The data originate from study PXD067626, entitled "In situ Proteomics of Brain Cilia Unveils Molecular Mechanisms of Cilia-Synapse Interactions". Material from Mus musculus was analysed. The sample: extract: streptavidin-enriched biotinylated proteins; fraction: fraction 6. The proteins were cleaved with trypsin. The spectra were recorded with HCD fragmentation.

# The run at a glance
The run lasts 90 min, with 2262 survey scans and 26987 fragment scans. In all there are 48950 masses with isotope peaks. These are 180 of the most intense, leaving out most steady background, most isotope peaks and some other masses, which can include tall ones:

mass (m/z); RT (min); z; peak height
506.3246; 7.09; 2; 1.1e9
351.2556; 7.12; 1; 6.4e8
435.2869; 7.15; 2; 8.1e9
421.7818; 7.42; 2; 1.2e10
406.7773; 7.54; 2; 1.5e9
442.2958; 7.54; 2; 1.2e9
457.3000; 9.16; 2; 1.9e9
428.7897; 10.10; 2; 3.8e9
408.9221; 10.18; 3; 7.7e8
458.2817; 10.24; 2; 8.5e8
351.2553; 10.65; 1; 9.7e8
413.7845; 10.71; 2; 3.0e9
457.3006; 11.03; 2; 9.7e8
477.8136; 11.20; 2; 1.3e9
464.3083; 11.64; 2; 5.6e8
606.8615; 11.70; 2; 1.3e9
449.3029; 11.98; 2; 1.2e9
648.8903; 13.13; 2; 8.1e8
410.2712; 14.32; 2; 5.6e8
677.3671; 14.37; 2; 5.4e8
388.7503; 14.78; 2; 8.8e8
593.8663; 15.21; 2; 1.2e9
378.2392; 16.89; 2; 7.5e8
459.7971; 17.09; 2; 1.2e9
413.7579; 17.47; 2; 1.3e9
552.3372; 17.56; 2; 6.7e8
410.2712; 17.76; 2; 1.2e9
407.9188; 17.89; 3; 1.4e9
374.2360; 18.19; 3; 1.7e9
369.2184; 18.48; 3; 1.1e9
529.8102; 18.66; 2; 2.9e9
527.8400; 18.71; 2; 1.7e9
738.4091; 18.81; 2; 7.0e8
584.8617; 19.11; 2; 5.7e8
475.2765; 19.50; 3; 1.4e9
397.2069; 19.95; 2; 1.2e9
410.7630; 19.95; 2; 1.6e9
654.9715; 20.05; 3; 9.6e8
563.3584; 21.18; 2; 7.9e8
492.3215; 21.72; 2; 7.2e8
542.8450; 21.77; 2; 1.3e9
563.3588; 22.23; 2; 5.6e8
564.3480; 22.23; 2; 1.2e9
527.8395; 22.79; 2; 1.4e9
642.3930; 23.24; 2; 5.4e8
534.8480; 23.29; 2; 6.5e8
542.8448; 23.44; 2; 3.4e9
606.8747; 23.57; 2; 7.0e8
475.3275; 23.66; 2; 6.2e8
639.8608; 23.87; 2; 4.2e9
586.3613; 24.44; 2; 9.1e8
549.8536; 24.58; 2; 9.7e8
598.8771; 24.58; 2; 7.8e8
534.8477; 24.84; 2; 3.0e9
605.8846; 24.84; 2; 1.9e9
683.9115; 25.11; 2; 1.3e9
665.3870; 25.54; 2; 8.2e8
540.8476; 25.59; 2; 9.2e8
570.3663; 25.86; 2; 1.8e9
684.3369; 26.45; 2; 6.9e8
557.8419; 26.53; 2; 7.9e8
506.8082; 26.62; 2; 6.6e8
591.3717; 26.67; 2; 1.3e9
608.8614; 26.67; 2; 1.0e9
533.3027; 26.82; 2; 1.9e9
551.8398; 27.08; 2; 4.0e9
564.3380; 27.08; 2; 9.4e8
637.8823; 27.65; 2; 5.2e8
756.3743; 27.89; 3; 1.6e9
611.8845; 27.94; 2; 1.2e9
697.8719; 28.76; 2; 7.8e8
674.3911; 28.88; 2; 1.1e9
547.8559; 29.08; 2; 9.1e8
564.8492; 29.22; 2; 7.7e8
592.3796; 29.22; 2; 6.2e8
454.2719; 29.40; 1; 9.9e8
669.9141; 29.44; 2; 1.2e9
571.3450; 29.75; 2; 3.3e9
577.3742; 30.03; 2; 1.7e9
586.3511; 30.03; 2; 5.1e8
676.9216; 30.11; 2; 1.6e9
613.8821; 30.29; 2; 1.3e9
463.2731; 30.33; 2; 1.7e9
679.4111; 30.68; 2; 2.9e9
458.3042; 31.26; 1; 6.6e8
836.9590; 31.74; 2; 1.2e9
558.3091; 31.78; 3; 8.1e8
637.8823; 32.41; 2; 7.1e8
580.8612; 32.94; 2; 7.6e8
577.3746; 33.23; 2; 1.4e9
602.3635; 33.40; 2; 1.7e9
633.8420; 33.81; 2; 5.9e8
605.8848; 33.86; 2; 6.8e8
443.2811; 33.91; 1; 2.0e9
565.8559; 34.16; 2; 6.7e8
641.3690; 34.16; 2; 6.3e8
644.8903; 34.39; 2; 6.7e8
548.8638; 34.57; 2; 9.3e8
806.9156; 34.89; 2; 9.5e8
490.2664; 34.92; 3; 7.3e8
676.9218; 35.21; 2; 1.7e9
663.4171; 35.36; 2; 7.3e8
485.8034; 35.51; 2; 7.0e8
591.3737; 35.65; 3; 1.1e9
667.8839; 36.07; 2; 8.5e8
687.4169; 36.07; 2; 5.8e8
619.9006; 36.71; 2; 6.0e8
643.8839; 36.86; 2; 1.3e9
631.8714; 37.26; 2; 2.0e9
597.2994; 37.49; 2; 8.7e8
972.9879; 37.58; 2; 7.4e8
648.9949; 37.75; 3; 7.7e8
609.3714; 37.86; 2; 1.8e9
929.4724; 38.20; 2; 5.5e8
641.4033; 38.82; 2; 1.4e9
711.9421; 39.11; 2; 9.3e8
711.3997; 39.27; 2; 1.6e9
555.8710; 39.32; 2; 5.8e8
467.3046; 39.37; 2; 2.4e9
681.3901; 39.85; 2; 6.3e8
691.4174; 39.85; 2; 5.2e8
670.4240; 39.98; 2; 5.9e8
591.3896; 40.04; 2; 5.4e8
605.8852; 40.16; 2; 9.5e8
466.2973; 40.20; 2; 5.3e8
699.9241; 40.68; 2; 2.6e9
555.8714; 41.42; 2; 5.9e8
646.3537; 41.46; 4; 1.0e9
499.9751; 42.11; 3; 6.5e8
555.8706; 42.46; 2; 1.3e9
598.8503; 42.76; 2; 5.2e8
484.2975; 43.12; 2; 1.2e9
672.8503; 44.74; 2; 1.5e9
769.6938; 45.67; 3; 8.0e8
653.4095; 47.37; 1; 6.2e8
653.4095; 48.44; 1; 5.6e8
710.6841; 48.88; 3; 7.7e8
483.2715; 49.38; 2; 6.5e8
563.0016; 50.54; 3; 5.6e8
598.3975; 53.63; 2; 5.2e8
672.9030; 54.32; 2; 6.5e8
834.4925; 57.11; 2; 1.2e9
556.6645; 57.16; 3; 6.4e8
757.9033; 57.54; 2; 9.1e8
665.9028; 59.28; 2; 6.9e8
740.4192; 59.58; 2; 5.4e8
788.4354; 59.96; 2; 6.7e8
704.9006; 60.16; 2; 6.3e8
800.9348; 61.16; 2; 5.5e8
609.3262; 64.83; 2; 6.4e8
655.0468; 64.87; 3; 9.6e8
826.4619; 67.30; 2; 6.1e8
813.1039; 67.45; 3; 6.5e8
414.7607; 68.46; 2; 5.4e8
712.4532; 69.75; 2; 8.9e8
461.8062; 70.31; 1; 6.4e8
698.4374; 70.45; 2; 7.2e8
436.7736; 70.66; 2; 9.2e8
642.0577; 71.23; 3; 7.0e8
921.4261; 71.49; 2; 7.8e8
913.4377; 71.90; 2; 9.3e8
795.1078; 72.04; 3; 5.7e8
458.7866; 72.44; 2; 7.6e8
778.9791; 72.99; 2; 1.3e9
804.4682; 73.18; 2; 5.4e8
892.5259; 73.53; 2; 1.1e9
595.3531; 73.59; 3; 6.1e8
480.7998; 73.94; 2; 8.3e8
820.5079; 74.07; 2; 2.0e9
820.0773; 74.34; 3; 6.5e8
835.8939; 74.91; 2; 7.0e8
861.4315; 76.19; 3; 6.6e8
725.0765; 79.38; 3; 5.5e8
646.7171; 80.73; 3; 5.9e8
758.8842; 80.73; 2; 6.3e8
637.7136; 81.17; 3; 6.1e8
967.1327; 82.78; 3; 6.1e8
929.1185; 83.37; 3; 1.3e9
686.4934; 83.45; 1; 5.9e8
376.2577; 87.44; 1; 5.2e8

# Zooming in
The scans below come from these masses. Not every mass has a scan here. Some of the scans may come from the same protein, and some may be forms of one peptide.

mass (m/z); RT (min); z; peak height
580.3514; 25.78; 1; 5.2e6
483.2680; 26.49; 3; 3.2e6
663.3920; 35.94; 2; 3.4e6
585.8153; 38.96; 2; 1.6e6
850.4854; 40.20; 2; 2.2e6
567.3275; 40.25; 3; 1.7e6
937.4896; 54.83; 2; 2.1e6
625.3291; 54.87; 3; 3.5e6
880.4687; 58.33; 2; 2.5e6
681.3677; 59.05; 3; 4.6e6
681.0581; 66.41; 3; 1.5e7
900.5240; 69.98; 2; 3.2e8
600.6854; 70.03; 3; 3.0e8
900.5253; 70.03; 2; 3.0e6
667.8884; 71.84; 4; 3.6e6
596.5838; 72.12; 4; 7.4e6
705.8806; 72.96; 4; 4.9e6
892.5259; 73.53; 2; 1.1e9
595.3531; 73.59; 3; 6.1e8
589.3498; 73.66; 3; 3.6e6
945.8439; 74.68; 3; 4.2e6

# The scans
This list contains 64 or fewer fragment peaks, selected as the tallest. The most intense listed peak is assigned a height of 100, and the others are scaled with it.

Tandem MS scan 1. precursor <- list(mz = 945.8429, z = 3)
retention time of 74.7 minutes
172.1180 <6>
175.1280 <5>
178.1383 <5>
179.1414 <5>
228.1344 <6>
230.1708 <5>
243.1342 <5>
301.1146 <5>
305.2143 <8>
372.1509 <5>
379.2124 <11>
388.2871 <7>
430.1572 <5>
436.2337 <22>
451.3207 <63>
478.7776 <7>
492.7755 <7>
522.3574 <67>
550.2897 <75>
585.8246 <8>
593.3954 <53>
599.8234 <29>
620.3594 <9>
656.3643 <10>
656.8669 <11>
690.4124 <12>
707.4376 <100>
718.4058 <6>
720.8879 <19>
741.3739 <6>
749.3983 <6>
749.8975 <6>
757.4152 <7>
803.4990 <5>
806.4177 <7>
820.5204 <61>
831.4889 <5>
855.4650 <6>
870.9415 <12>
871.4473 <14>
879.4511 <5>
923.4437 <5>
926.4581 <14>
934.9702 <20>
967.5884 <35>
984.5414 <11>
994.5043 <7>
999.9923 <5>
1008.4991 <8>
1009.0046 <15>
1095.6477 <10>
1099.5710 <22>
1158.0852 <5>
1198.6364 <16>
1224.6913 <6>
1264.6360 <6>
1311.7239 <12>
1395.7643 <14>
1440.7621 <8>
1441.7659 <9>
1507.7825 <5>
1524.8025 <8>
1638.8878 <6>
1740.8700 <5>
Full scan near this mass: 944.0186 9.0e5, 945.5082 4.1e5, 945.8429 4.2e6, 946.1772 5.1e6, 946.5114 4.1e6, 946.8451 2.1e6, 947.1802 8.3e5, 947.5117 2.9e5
Marked peaks: y1 451.3207 | y2 522.3574 | y3 593.3954 | y4 707.4376 | y5 820.5204 | y6 967.5884 | y7 1095.6477 | y8 1224.6913 | y10 1395.7643 | y11 1524.8025 | b4 757.4152 | b4^2+ 379.2124 | b5^2+ 436.2337 | b6 984.5414 | b6^2+ 492.7755 | b7 1099.5710 | b7^2+ 550.2897 | b8 1198.6364 | b8^2+ 599.8234 | b9 1311.7239 | b9^2+ 656.3643 | b10 1440.7621 | b10^2+ 720.8879 | b11^2+ 749.3983 | b12^2+ 806.4177 | b13 1740.8700 | b13^2+ 870.9415 | b14^2+ 934.9702 | b15^2+ 1008.4991 | y4-17 690.4124 | y5-17 803.4990 | y11-17 1507.7825 | b14-17^2+ 926.4581 | b15-17^2+ 999.9923 | int NI 228.1344 | int LE 243.1342 | int EGN 301.1146 | int NEQ 372.1509 | int EGNE 430.1572 | cleaved tag 305.2143 | b9^2+ iso1 656.8669 | b11^2+ iso1 749.8975 | b13^2+ iso1 871.4473 | b15^2+ iso1 1009.0046 | b10 iso1 1441.7659
ID: (tmtpro)-LGEH(ox)NIDVLEGNEQFINAAK(tmtpro)
Estimated probability: 0.25
Not ruled out: anything else (0.75)
Protein: Trypsin (P00761, Sus scrofa), a common contaminant, if the peptide is right

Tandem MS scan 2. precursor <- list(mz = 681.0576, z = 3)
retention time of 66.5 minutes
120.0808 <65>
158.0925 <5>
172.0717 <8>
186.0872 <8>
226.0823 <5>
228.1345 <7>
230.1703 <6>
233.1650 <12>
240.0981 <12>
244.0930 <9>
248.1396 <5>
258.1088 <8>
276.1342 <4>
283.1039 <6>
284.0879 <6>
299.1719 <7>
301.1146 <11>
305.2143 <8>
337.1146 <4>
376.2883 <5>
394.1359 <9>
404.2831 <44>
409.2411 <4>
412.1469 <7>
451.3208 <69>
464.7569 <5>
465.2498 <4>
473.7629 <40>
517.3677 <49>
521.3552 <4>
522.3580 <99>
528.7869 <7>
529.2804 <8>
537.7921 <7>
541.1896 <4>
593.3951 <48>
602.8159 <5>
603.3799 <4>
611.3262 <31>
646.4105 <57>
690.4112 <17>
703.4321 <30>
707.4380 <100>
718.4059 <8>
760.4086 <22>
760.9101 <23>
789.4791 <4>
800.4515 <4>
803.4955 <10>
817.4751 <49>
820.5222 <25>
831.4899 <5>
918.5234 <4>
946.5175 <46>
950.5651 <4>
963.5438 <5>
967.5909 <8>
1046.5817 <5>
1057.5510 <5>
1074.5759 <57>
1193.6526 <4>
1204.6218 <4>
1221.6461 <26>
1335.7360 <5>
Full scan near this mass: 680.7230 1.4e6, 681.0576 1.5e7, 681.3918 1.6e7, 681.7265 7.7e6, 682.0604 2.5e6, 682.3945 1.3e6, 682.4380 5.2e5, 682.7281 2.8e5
Marked peaks: y1 451.3208 | y2 522.3580 | y3 593.3951 | y4 707.4380 | y5 820.5222 | y6 967.5909 | b1 404.2831 | b2 517.3677 | b3 646.4105 | b4 703.4321 | b5 817.4751 | b6 946.5175 | b7 1074.5759 | b8 1221.6461 | y4-17 690.4112 | y5-17 803.4955 | y6-17 950.5651 | b5-17 800.4515 | b7-17 1057.5510 | b8-17 1204.6218 | a1 376.2883 | a5 789.4791 | a6 918.5234 | a7 1046.5817 | a8 1193.6526 | int NA-28 158.0925 | int GN 172.0717 | int NA 186.0872 | int NE-18 226.0823 | int IN 228.1345 | int EQ-18 240.0981 | int NE 244.0930 | int QF-28 248.1396 | int EQ 258.1088 | int QF 276.1342 | int EGN-18 283.1039 | int INA 299.1719 | int EGN 301.1146 | immonium F 120.0808 | cleaved tag 305.2143
ID: (tmtpro)-VLEGNEQFINAAK(tmtpro)
Estimated probability: 0.99
Protein: Trypsin (P00761, Sus scrofa), a common contaminant

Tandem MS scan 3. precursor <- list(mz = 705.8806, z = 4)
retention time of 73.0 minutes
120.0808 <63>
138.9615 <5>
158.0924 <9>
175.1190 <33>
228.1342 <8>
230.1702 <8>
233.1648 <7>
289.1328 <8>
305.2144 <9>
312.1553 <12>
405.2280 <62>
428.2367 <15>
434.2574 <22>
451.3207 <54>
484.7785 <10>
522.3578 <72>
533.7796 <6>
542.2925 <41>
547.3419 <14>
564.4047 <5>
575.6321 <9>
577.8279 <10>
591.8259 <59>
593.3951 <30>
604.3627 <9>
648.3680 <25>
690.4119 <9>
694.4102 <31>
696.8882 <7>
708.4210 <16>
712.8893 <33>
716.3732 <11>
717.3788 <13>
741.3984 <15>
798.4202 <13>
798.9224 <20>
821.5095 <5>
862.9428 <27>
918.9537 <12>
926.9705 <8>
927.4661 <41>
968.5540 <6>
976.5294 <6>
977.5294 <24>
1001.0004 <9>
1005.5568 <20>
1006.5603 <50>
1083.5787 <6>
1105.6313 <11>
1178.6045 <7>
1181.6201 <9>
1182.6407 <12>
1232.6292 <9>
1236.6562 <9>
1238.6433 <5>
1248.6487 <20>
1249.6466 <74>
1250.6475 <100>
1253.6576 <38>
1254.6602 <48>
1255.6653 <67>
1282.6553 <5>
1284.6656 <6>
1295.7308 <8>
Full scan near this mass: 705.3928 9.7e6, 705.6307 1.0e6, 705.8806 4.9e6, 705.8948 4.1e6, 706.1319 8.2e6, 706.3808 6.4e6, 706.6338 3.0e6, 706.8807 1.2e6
Against scan 2, the neutral mass is about 779.34 Da heavier. Shared peaks include that scan's y1, y2 and y3.
Marked peaks: y1 451.3207 | y2 522.3578 | y3 593.3951 | y4 708.4210 | y5 821.5095 | b3 604.3627 | b5^2+ 428.2367 | b6 968.5540 | b6^2+ 484.7785 | b7 1083.5787 | b7^2+ 542.2925 | b8 1182.6407 | b8^2+ 591.8259 | b9 1295.7308 | b9^2+ 648.3680 | b10^2+ 712.8893 | b11^2+ 741.3984 | b12^2+ 798.4202 | b13^2+ 862.9428 | b14^2+ 926.9705 | y4-18 690.4119 | b7-17^2+ 533.7796 | immonium F 120.0808 | cleaved tag 305.2144 | b12^2+ iso1 798.9224
ID: (tmtpro)-LGEHNIDVLEGNEQFIN(deam)AAK(tmtpro)
Estimated probability: 0.95
Protein: Trypsin (P00761, Sus scrofa), a common contaminant

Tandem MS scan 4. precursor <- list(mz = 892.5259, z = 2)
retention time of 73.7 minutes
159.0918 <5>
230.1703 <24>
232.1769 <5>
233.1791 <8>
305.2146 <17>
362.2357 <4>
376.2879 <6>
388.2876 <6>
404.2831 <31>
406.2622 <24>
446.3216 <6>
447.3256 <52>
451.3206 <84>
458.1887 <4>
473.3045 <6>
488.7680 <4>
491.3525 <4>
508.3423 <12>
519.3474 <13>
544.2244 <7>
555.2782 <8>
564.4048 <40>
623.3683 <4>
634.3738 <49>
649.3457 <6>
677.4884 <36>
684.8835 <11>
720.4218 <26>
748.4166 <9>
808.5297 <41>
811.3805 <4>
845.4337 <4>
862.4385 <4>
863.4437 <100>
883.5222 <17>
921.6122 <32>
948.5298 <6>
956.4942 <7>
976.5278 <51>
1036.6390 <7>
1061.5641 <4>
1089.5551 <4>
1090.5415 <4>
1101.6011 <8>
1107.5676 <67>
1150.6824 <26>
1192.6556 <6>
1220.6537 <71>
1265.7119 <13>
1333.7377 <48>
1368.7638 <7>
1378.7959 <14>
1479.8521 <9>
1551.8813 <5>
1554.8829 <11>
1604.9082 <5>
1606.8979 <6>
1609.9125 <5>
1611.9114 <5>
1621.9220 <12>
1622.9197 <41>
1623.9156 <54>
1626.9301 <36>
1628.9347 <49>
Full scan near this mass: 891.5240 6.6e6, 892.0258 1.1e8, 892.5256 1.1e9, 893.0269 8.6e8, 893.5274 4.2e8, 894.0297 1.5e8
Marked peaks: y1 451.3206 | y2 564.4048 | y3 677.4884 | y4 808.5297 | y5 921.6122 | y6 1036.6390 | y7 1150.6824 | y8 1265.7119 | y9 1378.7959 | b1 406.2622 | b2 519.3474 | b3 634.3738 | b4 748.4166 | b5 863.4437 | b6 976.5278 | b7 1107.5676 | b8 1220.6537 | b9 1333.7377 | b5-18 845.4337 | b7-18 1089.5551 | b7-17 1090.5415 | a2 491.3525 | a4 720.4218 | a6 948.5298 | a8 1192.6556 | p-18^2+ 883.5222 | int LDND 458.1887 | cleaved tag 305.2146
ID: (tmtpro)-TLDNDIMLIK(tmtpro)
Estimated probability: 0.99
Protein: Trypsin (P00761, Sus scrofa), a common contaminant

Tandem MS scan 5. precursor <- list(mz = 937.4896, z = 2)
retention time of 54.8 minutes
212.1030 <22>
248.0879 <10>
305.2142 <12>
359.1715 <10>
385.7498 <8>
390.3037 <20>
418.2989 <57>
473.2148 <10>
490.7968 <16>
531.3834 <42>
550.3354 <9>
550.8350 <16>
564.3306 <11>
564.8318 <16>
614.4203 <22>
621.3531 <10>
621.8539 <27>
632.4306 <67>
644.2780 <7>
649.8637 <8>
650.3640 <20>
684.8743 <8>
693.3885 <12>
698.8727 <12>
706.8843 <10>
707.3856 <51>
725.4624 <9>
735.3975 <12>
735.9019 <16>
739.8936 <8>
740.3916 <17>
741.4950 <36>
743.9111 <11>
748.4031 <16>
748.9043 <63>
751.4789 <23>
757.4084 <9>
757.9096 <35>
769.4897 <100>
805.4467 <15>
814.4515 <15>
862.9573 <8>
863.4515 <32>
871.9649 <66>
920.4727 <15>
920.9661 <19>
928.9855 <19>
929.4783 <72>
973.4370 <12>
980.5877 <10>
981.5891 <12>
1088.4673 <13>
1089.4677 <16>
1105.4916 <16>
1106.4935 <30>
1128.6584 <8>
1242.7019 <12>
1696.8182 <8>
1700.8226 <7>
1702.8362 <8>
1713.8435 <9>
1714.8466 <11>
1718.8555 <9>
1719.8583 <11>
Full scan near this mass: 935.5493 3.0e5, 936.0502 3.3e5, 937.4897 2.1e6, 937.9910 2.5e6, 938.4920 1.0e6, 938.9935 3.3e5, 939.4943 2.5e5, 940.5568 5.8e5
Marked peaks: y2 248.0879 | y10 1105.4916 | b1 418.2989 | b2 531.3834 | b3 632.4306 | b4 769.4897 | b6 980.5877 | b7^2+ 564.3306 | b8^2+ 621.3531 | b9^2+ 649.8637 | b10^2+ 706.8843 | b11^2+ 757.4084 | y10-17 1088.4673 | b3-18 614.4203 | b4-18 751.4789 | b11-18^2+ 748.4031 | b13-17^2+ 862.9573 | a1 390.3037 | a4 741.4950 | p-17^2+ 928.9855 | int PN 212.1030 | int PNF 359.1715 | int PNFN 473.2148 | int PNFNGN 644.2780 | cleaved tag 305.2142 | b6 iso1 981.5891 | y10-17 iso1 1089.4677
ID: (tmtpro)-IITHPNFNGNTLDN
Estimated probability: 0.99
Protein: Trypsin (P00761, Sus scrofa), a common contaminant

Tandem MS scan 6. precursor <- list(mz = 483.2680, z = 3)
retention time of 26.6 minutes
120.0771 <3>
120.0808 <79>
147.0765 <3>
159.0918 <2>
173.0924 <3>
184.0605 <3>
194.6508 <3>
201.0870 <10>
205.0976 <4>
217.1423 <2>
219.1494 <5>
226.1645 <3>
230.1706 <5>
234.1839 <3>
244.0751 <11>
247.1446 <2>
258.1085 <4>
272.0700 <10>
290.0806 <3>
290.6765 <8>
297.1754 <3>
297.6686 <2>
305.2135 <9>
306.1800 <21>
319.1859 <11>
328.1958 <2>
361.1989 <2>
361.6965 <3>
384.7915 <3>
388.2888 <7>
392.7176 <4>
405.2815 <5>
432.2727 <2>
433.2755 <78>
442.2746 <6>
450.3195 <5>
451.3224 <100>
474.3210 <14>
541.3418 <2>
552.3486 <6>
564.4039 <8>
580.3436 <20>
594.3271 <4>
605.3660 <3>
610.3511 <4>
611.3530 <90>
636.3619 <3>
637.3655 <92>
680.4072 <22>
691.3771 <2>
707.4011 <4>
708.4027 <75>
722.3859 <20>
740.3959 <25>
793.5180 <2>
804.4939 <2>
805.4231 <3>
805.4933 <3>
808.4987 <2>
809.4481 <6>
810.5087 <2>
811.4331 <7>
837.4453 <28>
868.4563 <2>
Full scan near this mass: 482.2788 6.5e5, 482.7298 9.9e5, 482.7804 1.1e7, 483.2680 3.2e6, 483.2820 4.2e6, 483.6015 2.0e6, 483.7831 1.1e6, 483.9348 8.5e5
Marked peaks: y1 451.3224 | y1^2+ 226.1645 | y2 611.3530 | y2^2+ 306.1800 | y3 740.3959 | y4 811.4331 | y5 868.4563 | b1 433.2755 | b2 580.3436 | b3 637.3655 | b4 708.4027 | b5 837.4453 | y2-17 594.3271 | y2-17^2+ 297.6686 | y3-18 722.3859 | y3-18^2+ 361.6965 | b4-17 691.3771 | a1 405.2815 | a2 552.3486 | a4 680.4072 | a5 809.4481 | int AE-28 173.0924 | int AE 201.0870 | int FG 205.0976 | int GAE 258.1085 | int EC(cam)-18 272.0700 | int EC(cam) 290.0806 | immonium F 120.0808 | cleaved tag 305.2135
ID: (tmtpro)-QFGAEC(cam)K(tmtpro)
Estimated probability: 0.99
Protein: Pleiotrophin (Ptn, P63089)

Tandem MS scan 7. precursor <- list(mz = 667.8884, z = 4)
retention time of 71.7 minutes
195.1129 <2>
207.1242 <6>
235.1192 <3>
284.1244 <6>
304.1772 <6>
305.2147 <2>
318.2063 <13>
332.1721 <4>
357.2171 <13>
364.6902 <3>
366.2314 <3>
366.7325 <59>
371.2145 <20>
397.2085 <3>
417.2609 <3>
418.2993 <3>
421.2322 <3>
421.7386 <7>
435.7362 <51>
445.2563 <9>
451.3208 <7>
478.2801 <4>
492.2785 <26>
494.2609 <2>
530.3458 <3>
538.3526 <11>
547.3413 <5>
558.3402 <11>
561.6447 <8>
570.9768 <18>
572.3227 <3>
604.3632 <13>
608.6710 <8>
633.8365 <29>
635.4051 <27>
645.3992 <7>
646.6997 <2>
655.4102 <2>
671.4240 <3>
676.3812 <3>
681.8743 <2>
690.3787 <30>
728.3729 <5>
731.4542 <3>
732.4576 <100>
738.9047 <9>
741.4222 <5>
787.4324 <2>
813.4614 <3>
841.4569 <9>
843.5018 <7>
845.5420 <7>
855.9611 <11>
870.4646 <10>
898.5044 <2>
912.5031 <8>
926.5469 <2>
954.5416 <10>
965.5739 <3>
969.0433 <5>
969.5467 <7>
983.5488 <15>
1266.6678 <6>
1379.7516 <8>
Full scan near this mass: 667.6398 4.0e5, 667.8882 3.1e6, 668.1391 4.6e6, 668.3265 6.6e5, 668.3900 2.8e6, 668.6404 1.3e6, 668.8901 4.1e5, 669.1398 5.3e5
Marked peaks: y1 451.3208 | y2 538.3526 | y3 635.4051 | y3^2+ 318.2063 | y4 732.4576 | y4^2+ 366.7325 | y5 845.5420 | y9^2+ 645.3992 | y13^2+ 843.5018 | b1 418.2993 | b2 547.3413 | b3 604.3632 | b4 741.4222 | b4^2+ 371.2145 | b5 870.4646 | b5^2+ 435.7362 | b6 983.5488 | b6^2+ 492.2785 | b9 1266.6678 | b9^2+ 633.8365 | b10 1379.7516 | b10^2+ 690.3787 | b11^2+ 738.9047 | b12^2+ 787.4324 | b13^2+ 855.9611 | b13^3+ 570.9768 | b14^2+ 912.5031 | b14^3+ 608.6710 | b15^2+ 969.0433 | int PP 195.1129 | int PH-28 207.1242 | int PH 235.1192 | int PAD 284.1244 | int PPH 332.1721 | int LPAD 397.2085 | int LPPH 445.2563 | int PADLP 494.2609 | int PPHLI 558.3402 | cleaved tag 305.2147 | b15^2+ iso1 969.5467
ID: (tmtpro)-LEGHELPADLPPHLIPPSK(tmtpro)
Estimated probability: 0.99
Protein: EH domain-containing protein 1 (Ehd1, Q9WVK4)

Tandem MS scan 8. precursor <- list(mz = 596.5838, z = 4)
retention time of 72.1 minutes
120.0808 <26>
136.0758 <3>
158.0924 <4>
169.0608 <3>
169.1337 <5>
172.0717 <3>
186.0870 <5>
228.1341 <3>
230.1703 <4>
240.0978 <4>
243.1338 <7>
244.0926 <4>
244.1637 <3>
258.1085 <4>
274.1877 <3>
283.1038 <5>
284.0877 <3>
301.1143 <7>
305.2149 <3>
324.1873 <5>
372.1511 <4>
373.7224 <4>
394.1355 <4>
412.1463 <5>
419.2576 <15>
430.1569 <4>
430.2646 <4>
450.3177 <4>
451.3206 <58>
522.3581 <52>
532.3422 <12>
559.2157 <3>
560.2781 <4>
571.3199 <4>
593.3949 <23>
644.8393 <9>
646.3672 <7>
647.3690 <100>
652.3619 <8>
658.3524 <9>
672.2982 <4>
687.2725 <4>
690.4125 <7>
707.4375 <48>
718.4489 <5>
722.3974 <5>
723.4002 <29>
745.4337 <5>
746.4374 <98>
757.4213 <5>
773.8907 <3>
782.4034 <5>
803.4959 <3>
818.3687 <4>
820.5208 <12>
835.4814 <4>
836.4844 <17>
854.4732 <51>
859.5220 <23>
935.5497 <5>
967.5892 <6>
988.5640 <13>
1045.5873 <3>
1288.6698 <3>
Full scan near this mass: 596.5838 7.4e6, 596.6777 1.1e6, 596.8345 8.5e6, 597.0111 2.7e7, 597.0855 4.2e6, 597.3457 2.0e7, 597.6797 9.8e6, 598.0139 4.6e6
Compared with scan 2, this peptide measures about 342.16 Da heavier. The peaks in common include that scan's y1, y2, y3, y4, y5 and y6. Shifted by that mass: scan 2's b1 to 746.4374 (b4 here), b2 to 859.5220 (b5 here), b3 to 988.5640 (b6 here), b4 to 1045.5873 (b7 here), b6 to 1288.6698 (b9 here).
Marked peaks: y1 451.3206 | y2 522.3581 | y3 593.3949 | y4 707.4375 | y5 820.5208 | y6 967.5892 | b1 419.2576 | b2 532.3422 | b3 647.3690 | b4 746.4374 | b5 859.5220 | b6 988.5640 | b7 1045.5873 | b9 1288.6698 | y4-17 690.4125 | y5-17 803.4959 | int NA-28 158.0924 | int GN 172.0717 | int NA 186.0870 | int IN 228.1341 | int EQ-18 240.0978 | int LE 243.1338 | int NE 244.0926 | int EQ 258.1085 | int EGN-18 283.1038 | int EGN 301.1143 | int NEQ 372.1511 | int EGNE 430.1569 | immonium F 120.0808 | cleaved tag 305.2149
ID: (tmtpro)-NIDVLEGNEQFINAAK(tmtpro)
Estimated probability: 0.99
Protein: Trypsin (P00761, Sus scrofa), a common contaminant

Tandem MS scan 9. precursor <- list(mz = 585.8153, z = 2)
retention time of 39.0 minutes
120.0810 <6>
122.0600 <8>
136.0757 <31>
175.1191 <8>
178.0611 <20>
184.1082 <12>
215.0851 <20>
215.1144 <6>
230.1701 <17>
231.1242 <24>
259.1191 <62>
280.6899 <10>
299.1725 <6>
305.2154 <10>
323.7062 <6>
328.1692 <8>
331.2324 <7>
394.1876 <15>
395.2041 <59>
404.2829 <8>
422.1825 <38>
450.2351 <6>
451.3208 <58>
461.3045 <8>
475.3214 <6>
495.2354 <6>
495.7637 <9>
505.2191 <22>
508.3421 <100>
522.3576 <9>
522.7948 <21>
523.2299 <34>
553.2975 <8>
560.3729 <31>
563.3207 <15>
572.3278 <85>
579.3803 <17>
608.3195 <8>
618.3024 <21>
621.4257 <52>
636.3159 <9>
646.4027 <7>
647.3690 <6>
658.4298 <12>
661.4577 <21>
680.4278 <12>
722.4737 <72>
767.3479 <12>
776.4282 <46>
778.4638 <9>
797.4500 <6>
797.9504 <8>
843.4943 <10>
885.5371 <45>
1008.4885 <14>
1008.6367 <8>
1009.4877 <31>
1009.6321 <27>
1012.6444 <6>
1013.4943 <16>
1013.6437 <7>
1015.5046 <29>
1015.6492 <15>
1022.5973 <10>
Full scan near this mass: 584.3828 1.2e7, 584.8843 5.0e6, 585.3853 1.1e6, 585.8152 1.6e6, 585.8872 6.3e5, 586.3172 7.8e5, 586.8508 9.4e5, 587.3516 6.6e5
Marked peaks: none
ID: no confident match

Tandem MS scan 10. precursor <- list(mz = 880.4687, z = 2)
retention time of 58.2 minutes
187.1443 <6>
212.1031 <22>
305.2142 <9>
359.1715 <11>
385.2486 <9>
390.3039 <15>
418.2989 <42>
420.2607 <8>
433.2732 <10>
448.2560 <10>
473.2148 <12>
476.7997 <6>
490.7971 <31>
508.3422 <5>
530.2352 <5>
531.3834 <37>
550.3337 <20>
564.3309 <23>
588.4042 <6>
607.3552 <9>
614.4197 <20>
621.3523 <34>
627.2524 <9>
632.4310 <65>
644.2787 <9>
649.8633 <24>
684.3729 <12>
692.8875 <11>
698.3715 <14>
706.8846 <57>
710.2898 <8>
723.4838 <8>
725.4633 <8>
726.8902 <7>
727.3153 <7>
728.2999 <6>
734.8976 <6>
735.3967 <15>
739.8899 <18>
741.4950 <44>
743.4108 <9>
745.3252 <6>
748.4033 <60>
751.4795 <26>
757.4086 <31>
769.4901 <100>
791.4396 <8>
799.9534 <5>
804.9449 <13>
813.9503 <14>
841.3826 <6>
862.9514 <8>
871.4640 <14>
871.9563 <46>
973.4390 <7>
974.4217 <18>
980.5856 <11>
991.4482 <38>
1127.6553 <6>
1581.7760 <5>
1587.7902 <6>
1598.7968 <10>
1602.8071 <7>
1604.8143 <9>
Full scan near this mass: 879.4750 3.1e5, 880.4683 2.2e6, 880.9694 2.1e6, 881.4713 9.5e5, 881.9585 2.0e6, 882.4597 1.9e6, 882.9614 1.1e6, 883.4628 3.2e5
Against scan 5, this peptide measures about 114.04 Da lighter. Shared peaks include that scan's b3, b4, b6, b7^2+, b8^2+, b9^2+, b10^2+ and b11^2+. Shifted by that mass: scan 5's y10 to 991.4482 (y9 here).
Marked peaks: y9 991.4482 | b1 418.2989 | b2 531.3834 | b3 632.4310 | b4 769.4901 | b6 980.5856 | b6^2+ 490.7971 | b7 1127.6553 | b7^2+ 564.3309 | b8^2+ 621.3523 | b9^2+ 649.8633 | b10^2+ 706.8846 | b11^2+ 757.4086 | b12^2+ 813.9503 | y9-18 973.4390 | y9-17 974.4217 | b3-18 614.4197 | b4-18 751.4795 | b10-17^2+ 698.3715 | b11-18^2+ 748.4033 | b12-18^2+ 804.9449 | a1 390.3039 | a4 741.4950 | p-18^2+ 871.4640 | p-17^2+ 871.9563 | int PN 212.1031 | int PNF 359.1715 | int PNFN 473.2148 | int PNFNG 530.2352 | int PNFNGN 644.2787 | cleaved tag 305.2142
ID: (tmtpro)-IITHPNFNGNTLD
Estimated probability: 0.99
Protein: Trypsin (P00761, Sus scrofa), a common contaminant

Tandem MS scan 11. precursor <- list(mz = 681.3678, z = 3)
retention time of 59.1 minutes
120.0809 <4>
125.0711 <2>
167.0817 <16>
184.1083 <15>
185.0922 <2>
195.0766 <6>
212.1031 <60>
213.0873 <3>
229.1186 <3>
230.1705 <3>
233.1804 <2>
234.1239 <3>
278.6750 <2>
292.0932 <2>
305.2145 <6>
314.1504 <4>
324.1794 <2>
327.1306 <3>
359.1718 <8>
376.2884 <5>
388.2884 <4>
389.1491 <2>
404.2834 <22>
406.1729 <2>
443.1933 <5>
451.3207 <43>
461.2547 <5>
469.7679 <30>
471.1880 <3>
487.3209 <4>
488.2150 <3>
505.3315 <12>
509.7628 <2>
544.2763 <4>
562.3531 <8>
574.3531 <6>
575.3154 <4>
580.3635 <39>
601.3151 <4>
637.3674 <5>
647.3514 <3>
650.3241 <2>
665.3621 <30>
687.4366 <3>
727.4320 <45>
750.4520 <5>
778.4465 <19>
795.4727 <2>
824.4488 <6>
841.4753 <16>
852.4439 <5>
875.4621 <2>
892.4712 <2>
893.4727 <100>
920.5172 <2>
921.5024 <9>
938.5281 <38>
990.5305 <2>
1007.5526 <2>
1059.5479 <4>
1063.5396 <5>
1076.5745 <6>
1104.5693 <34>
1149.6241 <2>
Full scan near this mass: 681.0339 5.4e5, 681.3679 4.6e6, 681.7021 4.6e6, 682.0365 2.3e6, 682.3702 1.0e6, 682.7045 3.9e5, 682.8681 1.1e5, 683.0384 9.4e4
Marked peaks: y1 451.3207 | y2 580.3635 | y3 727.4320 | y4 841.4753 | y5 938.5281 | y5^2+ 469.7679 | y7 1149.6241 | y7^2+ 575.3154 | b1 404.2834 | b2 505.3315 | b3 665.3621 | b4 778.4465 | b5 893.4727 | b6 990.5305 | b7 1104.5693 | y2-18 562.3531 | y4-17 824.4488 | y5-18 920.5172 | y5-17 921.5024 | y5-17^2+ 461.2547 | b2-18 487.3209 | b3-18 647.3514 | b5-18 875.4621 | a1 376.2884 | a3 637.3674 | a4 750.4520 | a7 1076.5745 | int PN-28 184.1083 | int DP-28 185.0922 | int PN 212.1031 | int DP 213.0873 | int ID 229.1186 | int DPN 327.1306 | int PNF 359.1718 | int C(cam)ID 389.1491 | int PNFE 488.2150 | immonium F 120.0809 | cleaved tag 305.2145
ID: (tmtpro)-VTC(cam)IDPNPNFEK(tmtpro)
Estimated probability: 0.99
Protein: UbiE1 (Tmt1a, Q1XG79)

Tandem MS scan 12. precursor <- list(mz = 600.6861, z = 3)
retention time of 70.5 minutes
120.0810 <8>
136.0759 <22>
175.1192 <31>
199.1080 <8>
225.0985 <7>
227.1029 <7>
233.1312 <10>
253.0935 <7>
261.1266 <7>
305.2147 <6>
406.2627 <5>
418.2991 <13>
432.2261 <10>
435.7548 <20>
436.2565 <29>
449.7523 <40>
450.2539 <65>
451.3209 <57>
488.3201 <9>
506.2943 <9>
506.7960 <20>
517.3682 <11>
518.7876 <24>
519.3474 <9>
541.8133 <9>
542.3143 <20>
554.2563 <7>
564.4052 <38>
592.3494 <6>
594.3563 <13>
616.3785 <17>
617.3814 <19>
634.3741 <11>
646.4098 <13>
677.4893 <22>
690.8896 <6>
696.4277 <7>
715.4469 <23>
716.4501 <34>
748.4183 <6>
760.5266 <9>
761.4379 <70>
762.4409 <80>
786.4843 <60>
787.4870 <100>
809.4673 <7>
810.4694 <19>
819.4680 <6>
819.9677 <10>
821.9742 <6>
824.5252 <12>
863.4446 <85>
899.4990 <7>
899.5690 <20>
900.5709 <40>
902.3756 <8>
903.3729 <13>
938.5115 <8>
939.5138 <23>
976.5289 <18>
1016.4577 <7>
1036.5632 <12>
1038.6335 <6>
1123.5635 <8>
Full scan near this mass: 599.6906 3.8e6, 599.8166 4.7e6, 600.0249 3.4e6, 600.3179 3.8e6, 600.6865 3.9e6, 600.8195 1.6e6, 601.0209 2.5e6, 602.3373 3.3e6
Against scan 4, this peptide measures about 16.00 Da heavier. Shared peaks include scan 4's b2, b3, b4, b5, b6, y1, y2 and y3. Shifted by that mass: that scan's b7 to 1123.5635, y4 to 824.5252.
Marked peaks: y1 451.3209 | y2 564.4052 | y3 677.4893 | y4 824.5252 | b1 406.2627 | b2 519.3474 | b3 634.3741 | b4 748.4183 | b5 863.4446 | b6 976.5289 | b7 1123.5635 | y4-64 760.5266 | cleaved tag 305.2147
ID: (tmtpro)-TLDNDIM(ox)LIK(tmtpro)
Estimated probability: 0.99
Protein: Trypsin (P00761, Sus scrofa), a common contaminant

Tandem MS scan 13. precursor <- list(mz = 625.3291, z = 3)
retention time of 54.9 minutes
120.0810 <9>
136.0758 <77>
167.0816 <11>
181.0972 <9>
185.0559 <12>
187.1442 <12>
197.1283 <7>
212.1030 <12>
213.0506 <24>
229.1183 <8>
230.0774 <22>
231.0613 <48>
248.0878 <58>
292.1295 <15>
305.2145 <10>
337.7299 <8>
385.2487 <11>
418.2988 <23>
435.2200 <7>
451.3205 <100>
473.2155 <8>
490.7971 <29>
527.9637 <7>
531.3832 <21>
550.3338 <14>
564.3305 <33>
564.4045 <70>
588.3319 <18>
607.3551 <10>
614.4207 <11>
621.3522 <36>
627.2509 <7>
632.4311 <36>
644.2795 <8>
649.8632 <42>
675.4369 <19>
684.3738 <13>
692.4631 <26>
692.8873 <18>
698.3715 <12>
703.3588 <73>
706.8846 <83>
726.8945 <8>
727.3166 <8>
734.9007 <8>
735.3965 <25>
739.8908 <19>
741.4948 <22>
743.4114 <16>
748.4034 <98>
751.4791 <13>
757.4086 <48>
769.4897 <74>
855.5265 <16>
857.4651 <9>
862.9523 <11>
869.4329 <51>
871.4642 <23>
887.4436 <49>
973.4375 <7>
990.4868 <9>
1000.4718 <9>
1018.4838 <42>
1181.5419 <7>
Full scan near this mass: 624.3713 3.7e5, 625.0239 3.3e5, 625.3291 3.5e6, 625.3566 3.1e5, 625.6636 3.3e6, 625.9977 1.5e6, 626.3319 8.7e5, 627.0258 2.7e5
Same neutral mass as scan 5, in a different charge state and at about the same time. Shared peaks include that scan's b3, b4, b7^2+, b8^2+, b9^2+, b10^2+, b11^2+ and y2.
Marked peaks: y2 248.0878 | b1 418.2988 | b2 531.3832 | b3 632.4311 | b4 769.4897 | b4^2+ 385.2487 | b6^2+ 490.7971 | b7^2+ 564.3305 | b8^2+ 621.3522 | b9^2+ 649.8632 | b10^2+ 706.8846 | b11^2+ 757.4086 | b13^2+ 871.4642 | y2-18 230.0774 | y2-17 231.0613 | b3-18 614.4207 | b4-18 751.4791 | b10-17^2+ 698.3715 | b11-18^2+ 748.4034 | b13-17^2+ 862.9523 | a4 741.4948 | int PN 212.1030 | int LD 229.1183 | int PNFN 473.2155 | int PNFNGN 644.2795 | immonium F 120.0810 | cleaved tag 305.2145
ID: (tmtpro)-IITHPNFNGNTLDN
Estimated probability: 0.99
Protein: Trypsin (P00761, Sus scrofa), a common contaminant

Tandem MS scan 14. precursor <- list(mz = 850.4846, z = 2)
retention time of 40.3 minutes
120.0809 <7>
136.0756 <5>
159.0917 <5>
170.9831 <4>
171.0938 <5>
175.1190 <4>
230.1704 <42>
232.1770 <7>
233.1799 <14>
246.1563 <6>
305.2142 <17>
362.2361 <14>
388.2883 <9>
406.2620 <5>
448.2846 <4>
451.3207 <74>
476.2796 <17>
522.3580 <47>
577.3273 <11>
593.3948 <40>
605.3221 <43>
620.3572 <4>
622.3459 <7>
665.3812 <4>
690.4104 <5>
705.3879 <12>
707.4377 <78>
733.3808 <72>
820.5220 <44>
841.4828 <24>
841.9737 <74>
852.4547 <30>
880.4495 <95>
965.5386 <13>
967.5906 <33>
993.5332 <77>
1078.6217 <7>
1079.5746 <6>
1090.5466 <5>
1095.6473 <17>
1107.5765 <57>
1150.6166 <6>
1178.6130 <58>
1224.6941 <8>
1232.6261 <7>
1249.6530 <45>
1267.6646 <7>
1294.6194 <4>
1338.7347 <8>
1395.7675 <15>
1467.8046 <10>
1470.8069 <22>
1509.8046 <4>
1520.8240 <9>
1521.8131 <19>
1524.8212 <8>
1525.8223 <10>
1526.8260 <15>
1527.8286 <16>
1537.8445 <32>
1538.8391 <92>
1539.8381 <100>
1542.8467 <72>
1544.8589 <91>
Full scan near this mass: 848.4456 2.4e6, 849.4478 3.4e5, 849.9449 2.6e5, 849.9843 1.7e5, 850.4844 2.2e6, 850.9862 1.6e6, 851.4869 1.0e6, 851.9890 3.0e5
Relative to scan 2, this peptide measures about 341.20 Da lighter. Recurring here: that scan's y1, y2, y3, y4, y5 and y6. Shifted by that mass: scan 2's b4 to 362.2361 (b1 here), b5 to 476.2796 (b2 here), b6 to 605.3221 (b3 here), b7 to 733.3808 (b4 here), b8 to 880.4495 (b5 here).
Marked peaks: y1 451.3207 | y2 522.3580 | y3 593.3948 | y4 707.4377 | y5 820.5220 | y6 967.5906 | y7 1095.6473 | y8 1224.6941 | y9 1338.7347 | b1 362.2361 | b2 476.2796 | b3 605.3221 | b4 733.3808 | b5 880.4495 | b6 993.5332 | b7 1107.5765 | b8 1178.6130 | b9 1249.6530 | y4-17 690.4104 | y7-17 1078.6217 | b7-17 1090.5466 | b9-17 1232.6261 | a2 448.2846 | a3 577.3273 | a4 705.3879 | a5 852.4547 | a6 965.5386 | a7 1079.5746 | a8 1150.6166 | p-18^2+ 841.4828 | p-17^2+ 841.9737 | immonium F 120.0809 | cleaved tag 305.2142
ID: (tmtpro)-GNEQFINAAK(tmtpro)
Estimated probability: 0.99
Protein: Trypsin (P00761, Sus scrofa), a common contaminant

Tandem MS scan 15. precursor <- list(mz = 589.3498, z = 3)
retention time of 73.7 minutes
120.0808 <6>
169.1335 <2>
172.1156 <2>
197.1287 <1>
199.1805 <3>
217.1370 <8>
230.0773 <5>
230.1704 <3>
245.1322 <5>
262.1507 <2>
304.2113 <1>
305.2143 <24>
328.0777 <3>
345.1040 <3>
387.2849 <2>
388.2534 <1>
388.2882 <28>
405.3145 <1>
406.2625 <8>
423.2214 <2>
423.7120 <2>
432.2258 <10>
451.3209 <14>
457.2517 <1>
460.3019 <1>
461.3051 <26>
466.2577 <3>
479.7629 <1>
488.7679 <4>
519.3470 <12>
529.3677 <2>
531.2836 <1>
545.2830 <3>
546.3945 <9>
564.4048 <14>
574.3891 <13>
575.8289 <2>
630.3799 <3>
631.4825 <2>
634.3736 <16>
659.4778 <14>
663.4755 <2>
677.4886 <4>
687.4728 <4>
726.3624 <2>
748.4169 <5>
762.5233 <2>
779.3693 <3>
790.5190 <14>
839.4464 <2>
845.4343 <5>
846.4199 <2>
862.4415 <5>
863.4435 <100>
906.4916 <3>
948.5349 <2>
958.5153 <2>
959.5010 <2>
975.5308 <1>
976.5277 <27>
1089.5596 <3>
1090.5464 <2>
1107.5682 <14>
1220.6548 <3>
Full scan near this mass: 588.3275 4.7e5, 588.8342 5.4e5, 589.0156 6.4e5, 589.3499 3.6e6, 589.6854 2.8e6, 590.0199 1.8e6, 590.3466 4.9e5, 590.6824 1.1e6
Marked peaks: none
ID: not identified

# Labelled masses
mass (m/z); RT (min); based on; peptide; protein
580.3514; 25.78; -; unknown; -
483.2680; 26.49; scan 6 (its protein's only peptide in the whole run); (tmtpro)-QFGAEC(cam)K(tmtpro); Ptn (rests on one peptide)
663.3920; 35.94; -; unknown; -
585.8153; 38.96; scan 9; unknown; -
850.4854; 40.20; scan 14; (tmtpro)-GNEQFINAAK(tmtpro); Trypsin (P00761) of Sus scrofa, a contaminant
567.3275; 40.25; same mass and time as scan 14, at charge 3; (tmtpro)-GNEQFINAAK(tmtpro); Trypsin (P00761) of Sus scrofa, a contaminant
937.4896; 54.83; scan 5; (tmtpro)-IITHPNFNGNTLDN; Trypsin (P00761) of Sus scrofa, a contaminant
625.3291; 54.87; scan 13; (tmtpro)-IITHPNFNGNTLDN; Trypsin (P00761) of Sus scrofa, a contaminant
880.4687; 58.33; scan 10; (tmtpro)-IITHPNFNGNTLD; Trypsin (P00761) of Sus scrofa, a contaminant
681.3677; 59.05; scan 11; (tmtpro)-VTC(cam)IDPNPNFEK(tmtpro); Tmt1a
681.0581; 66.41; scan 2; (tmtpro)-VLEGNEQFINAAK(tmtpro); Trypsin (P00761) of Sus scrofa, a contaminant
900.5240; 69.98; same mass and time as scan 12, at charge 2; (tmtpro)-TLDNDIM(ox)LIK(tmtpro); Trypsin (P00761) of Sus scrofa, a contaminant
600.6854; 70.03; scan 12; (tmtpro)-TLDNDIM(ox)LIK(tmtpro); Trypsin (P00761) of Sus scrofa, a contaminant
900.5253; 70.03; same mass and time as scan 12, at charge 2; (tmtpro)-TLDNDIM(ox)LIK(tmtpro); Trypsin (P00761) of Sus scrofa, a contaminant
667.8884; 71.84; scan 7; (tmtpro)-LEGHELPADLPPHLIPPSK(tmtpro); Ehd1
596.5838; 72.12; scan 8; (tmtpro)-NIDVLEGNEQFINAAK(tmtpro); Trypsin (P00761) of Sus scrofa, a contaminant
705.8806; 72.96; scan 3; (tmtpro)-LGEHNIDVLEGNEQFIN(deam)AAK(tmtpro); Trypsin (P00761) of Sus scrofa, a contaminant
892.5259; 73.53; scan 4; (tmtpro)-TLDNDIMLIK(tmtpro); Trypsin (P00761) of Sus scrofa, a contaminant
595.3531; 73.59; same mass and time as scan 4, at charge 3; (tmtpro)-TLDNDIMLIK(tmtpro); Trypsin (P00761) of Sus scrofa, a contaminant
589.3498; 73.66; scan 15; unknown; -
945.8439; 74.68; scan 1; (tmtpro)-LGEH(ox)NIDVLEGNEQFINAAK(tmtpro) (only a guess); Trypsin (P00761) of Sus scrofa, a contaminant, if the peptide is right

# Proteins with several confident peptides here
- Scans 2, 3, 4, 5, 8, 10, 12, 13 and 14: 7 peptides of Trypsin (P00761, Sus scrofa), a common contaminant. These scans cover residues 58-97 of its 231 residues. Scan 1 may belong here too.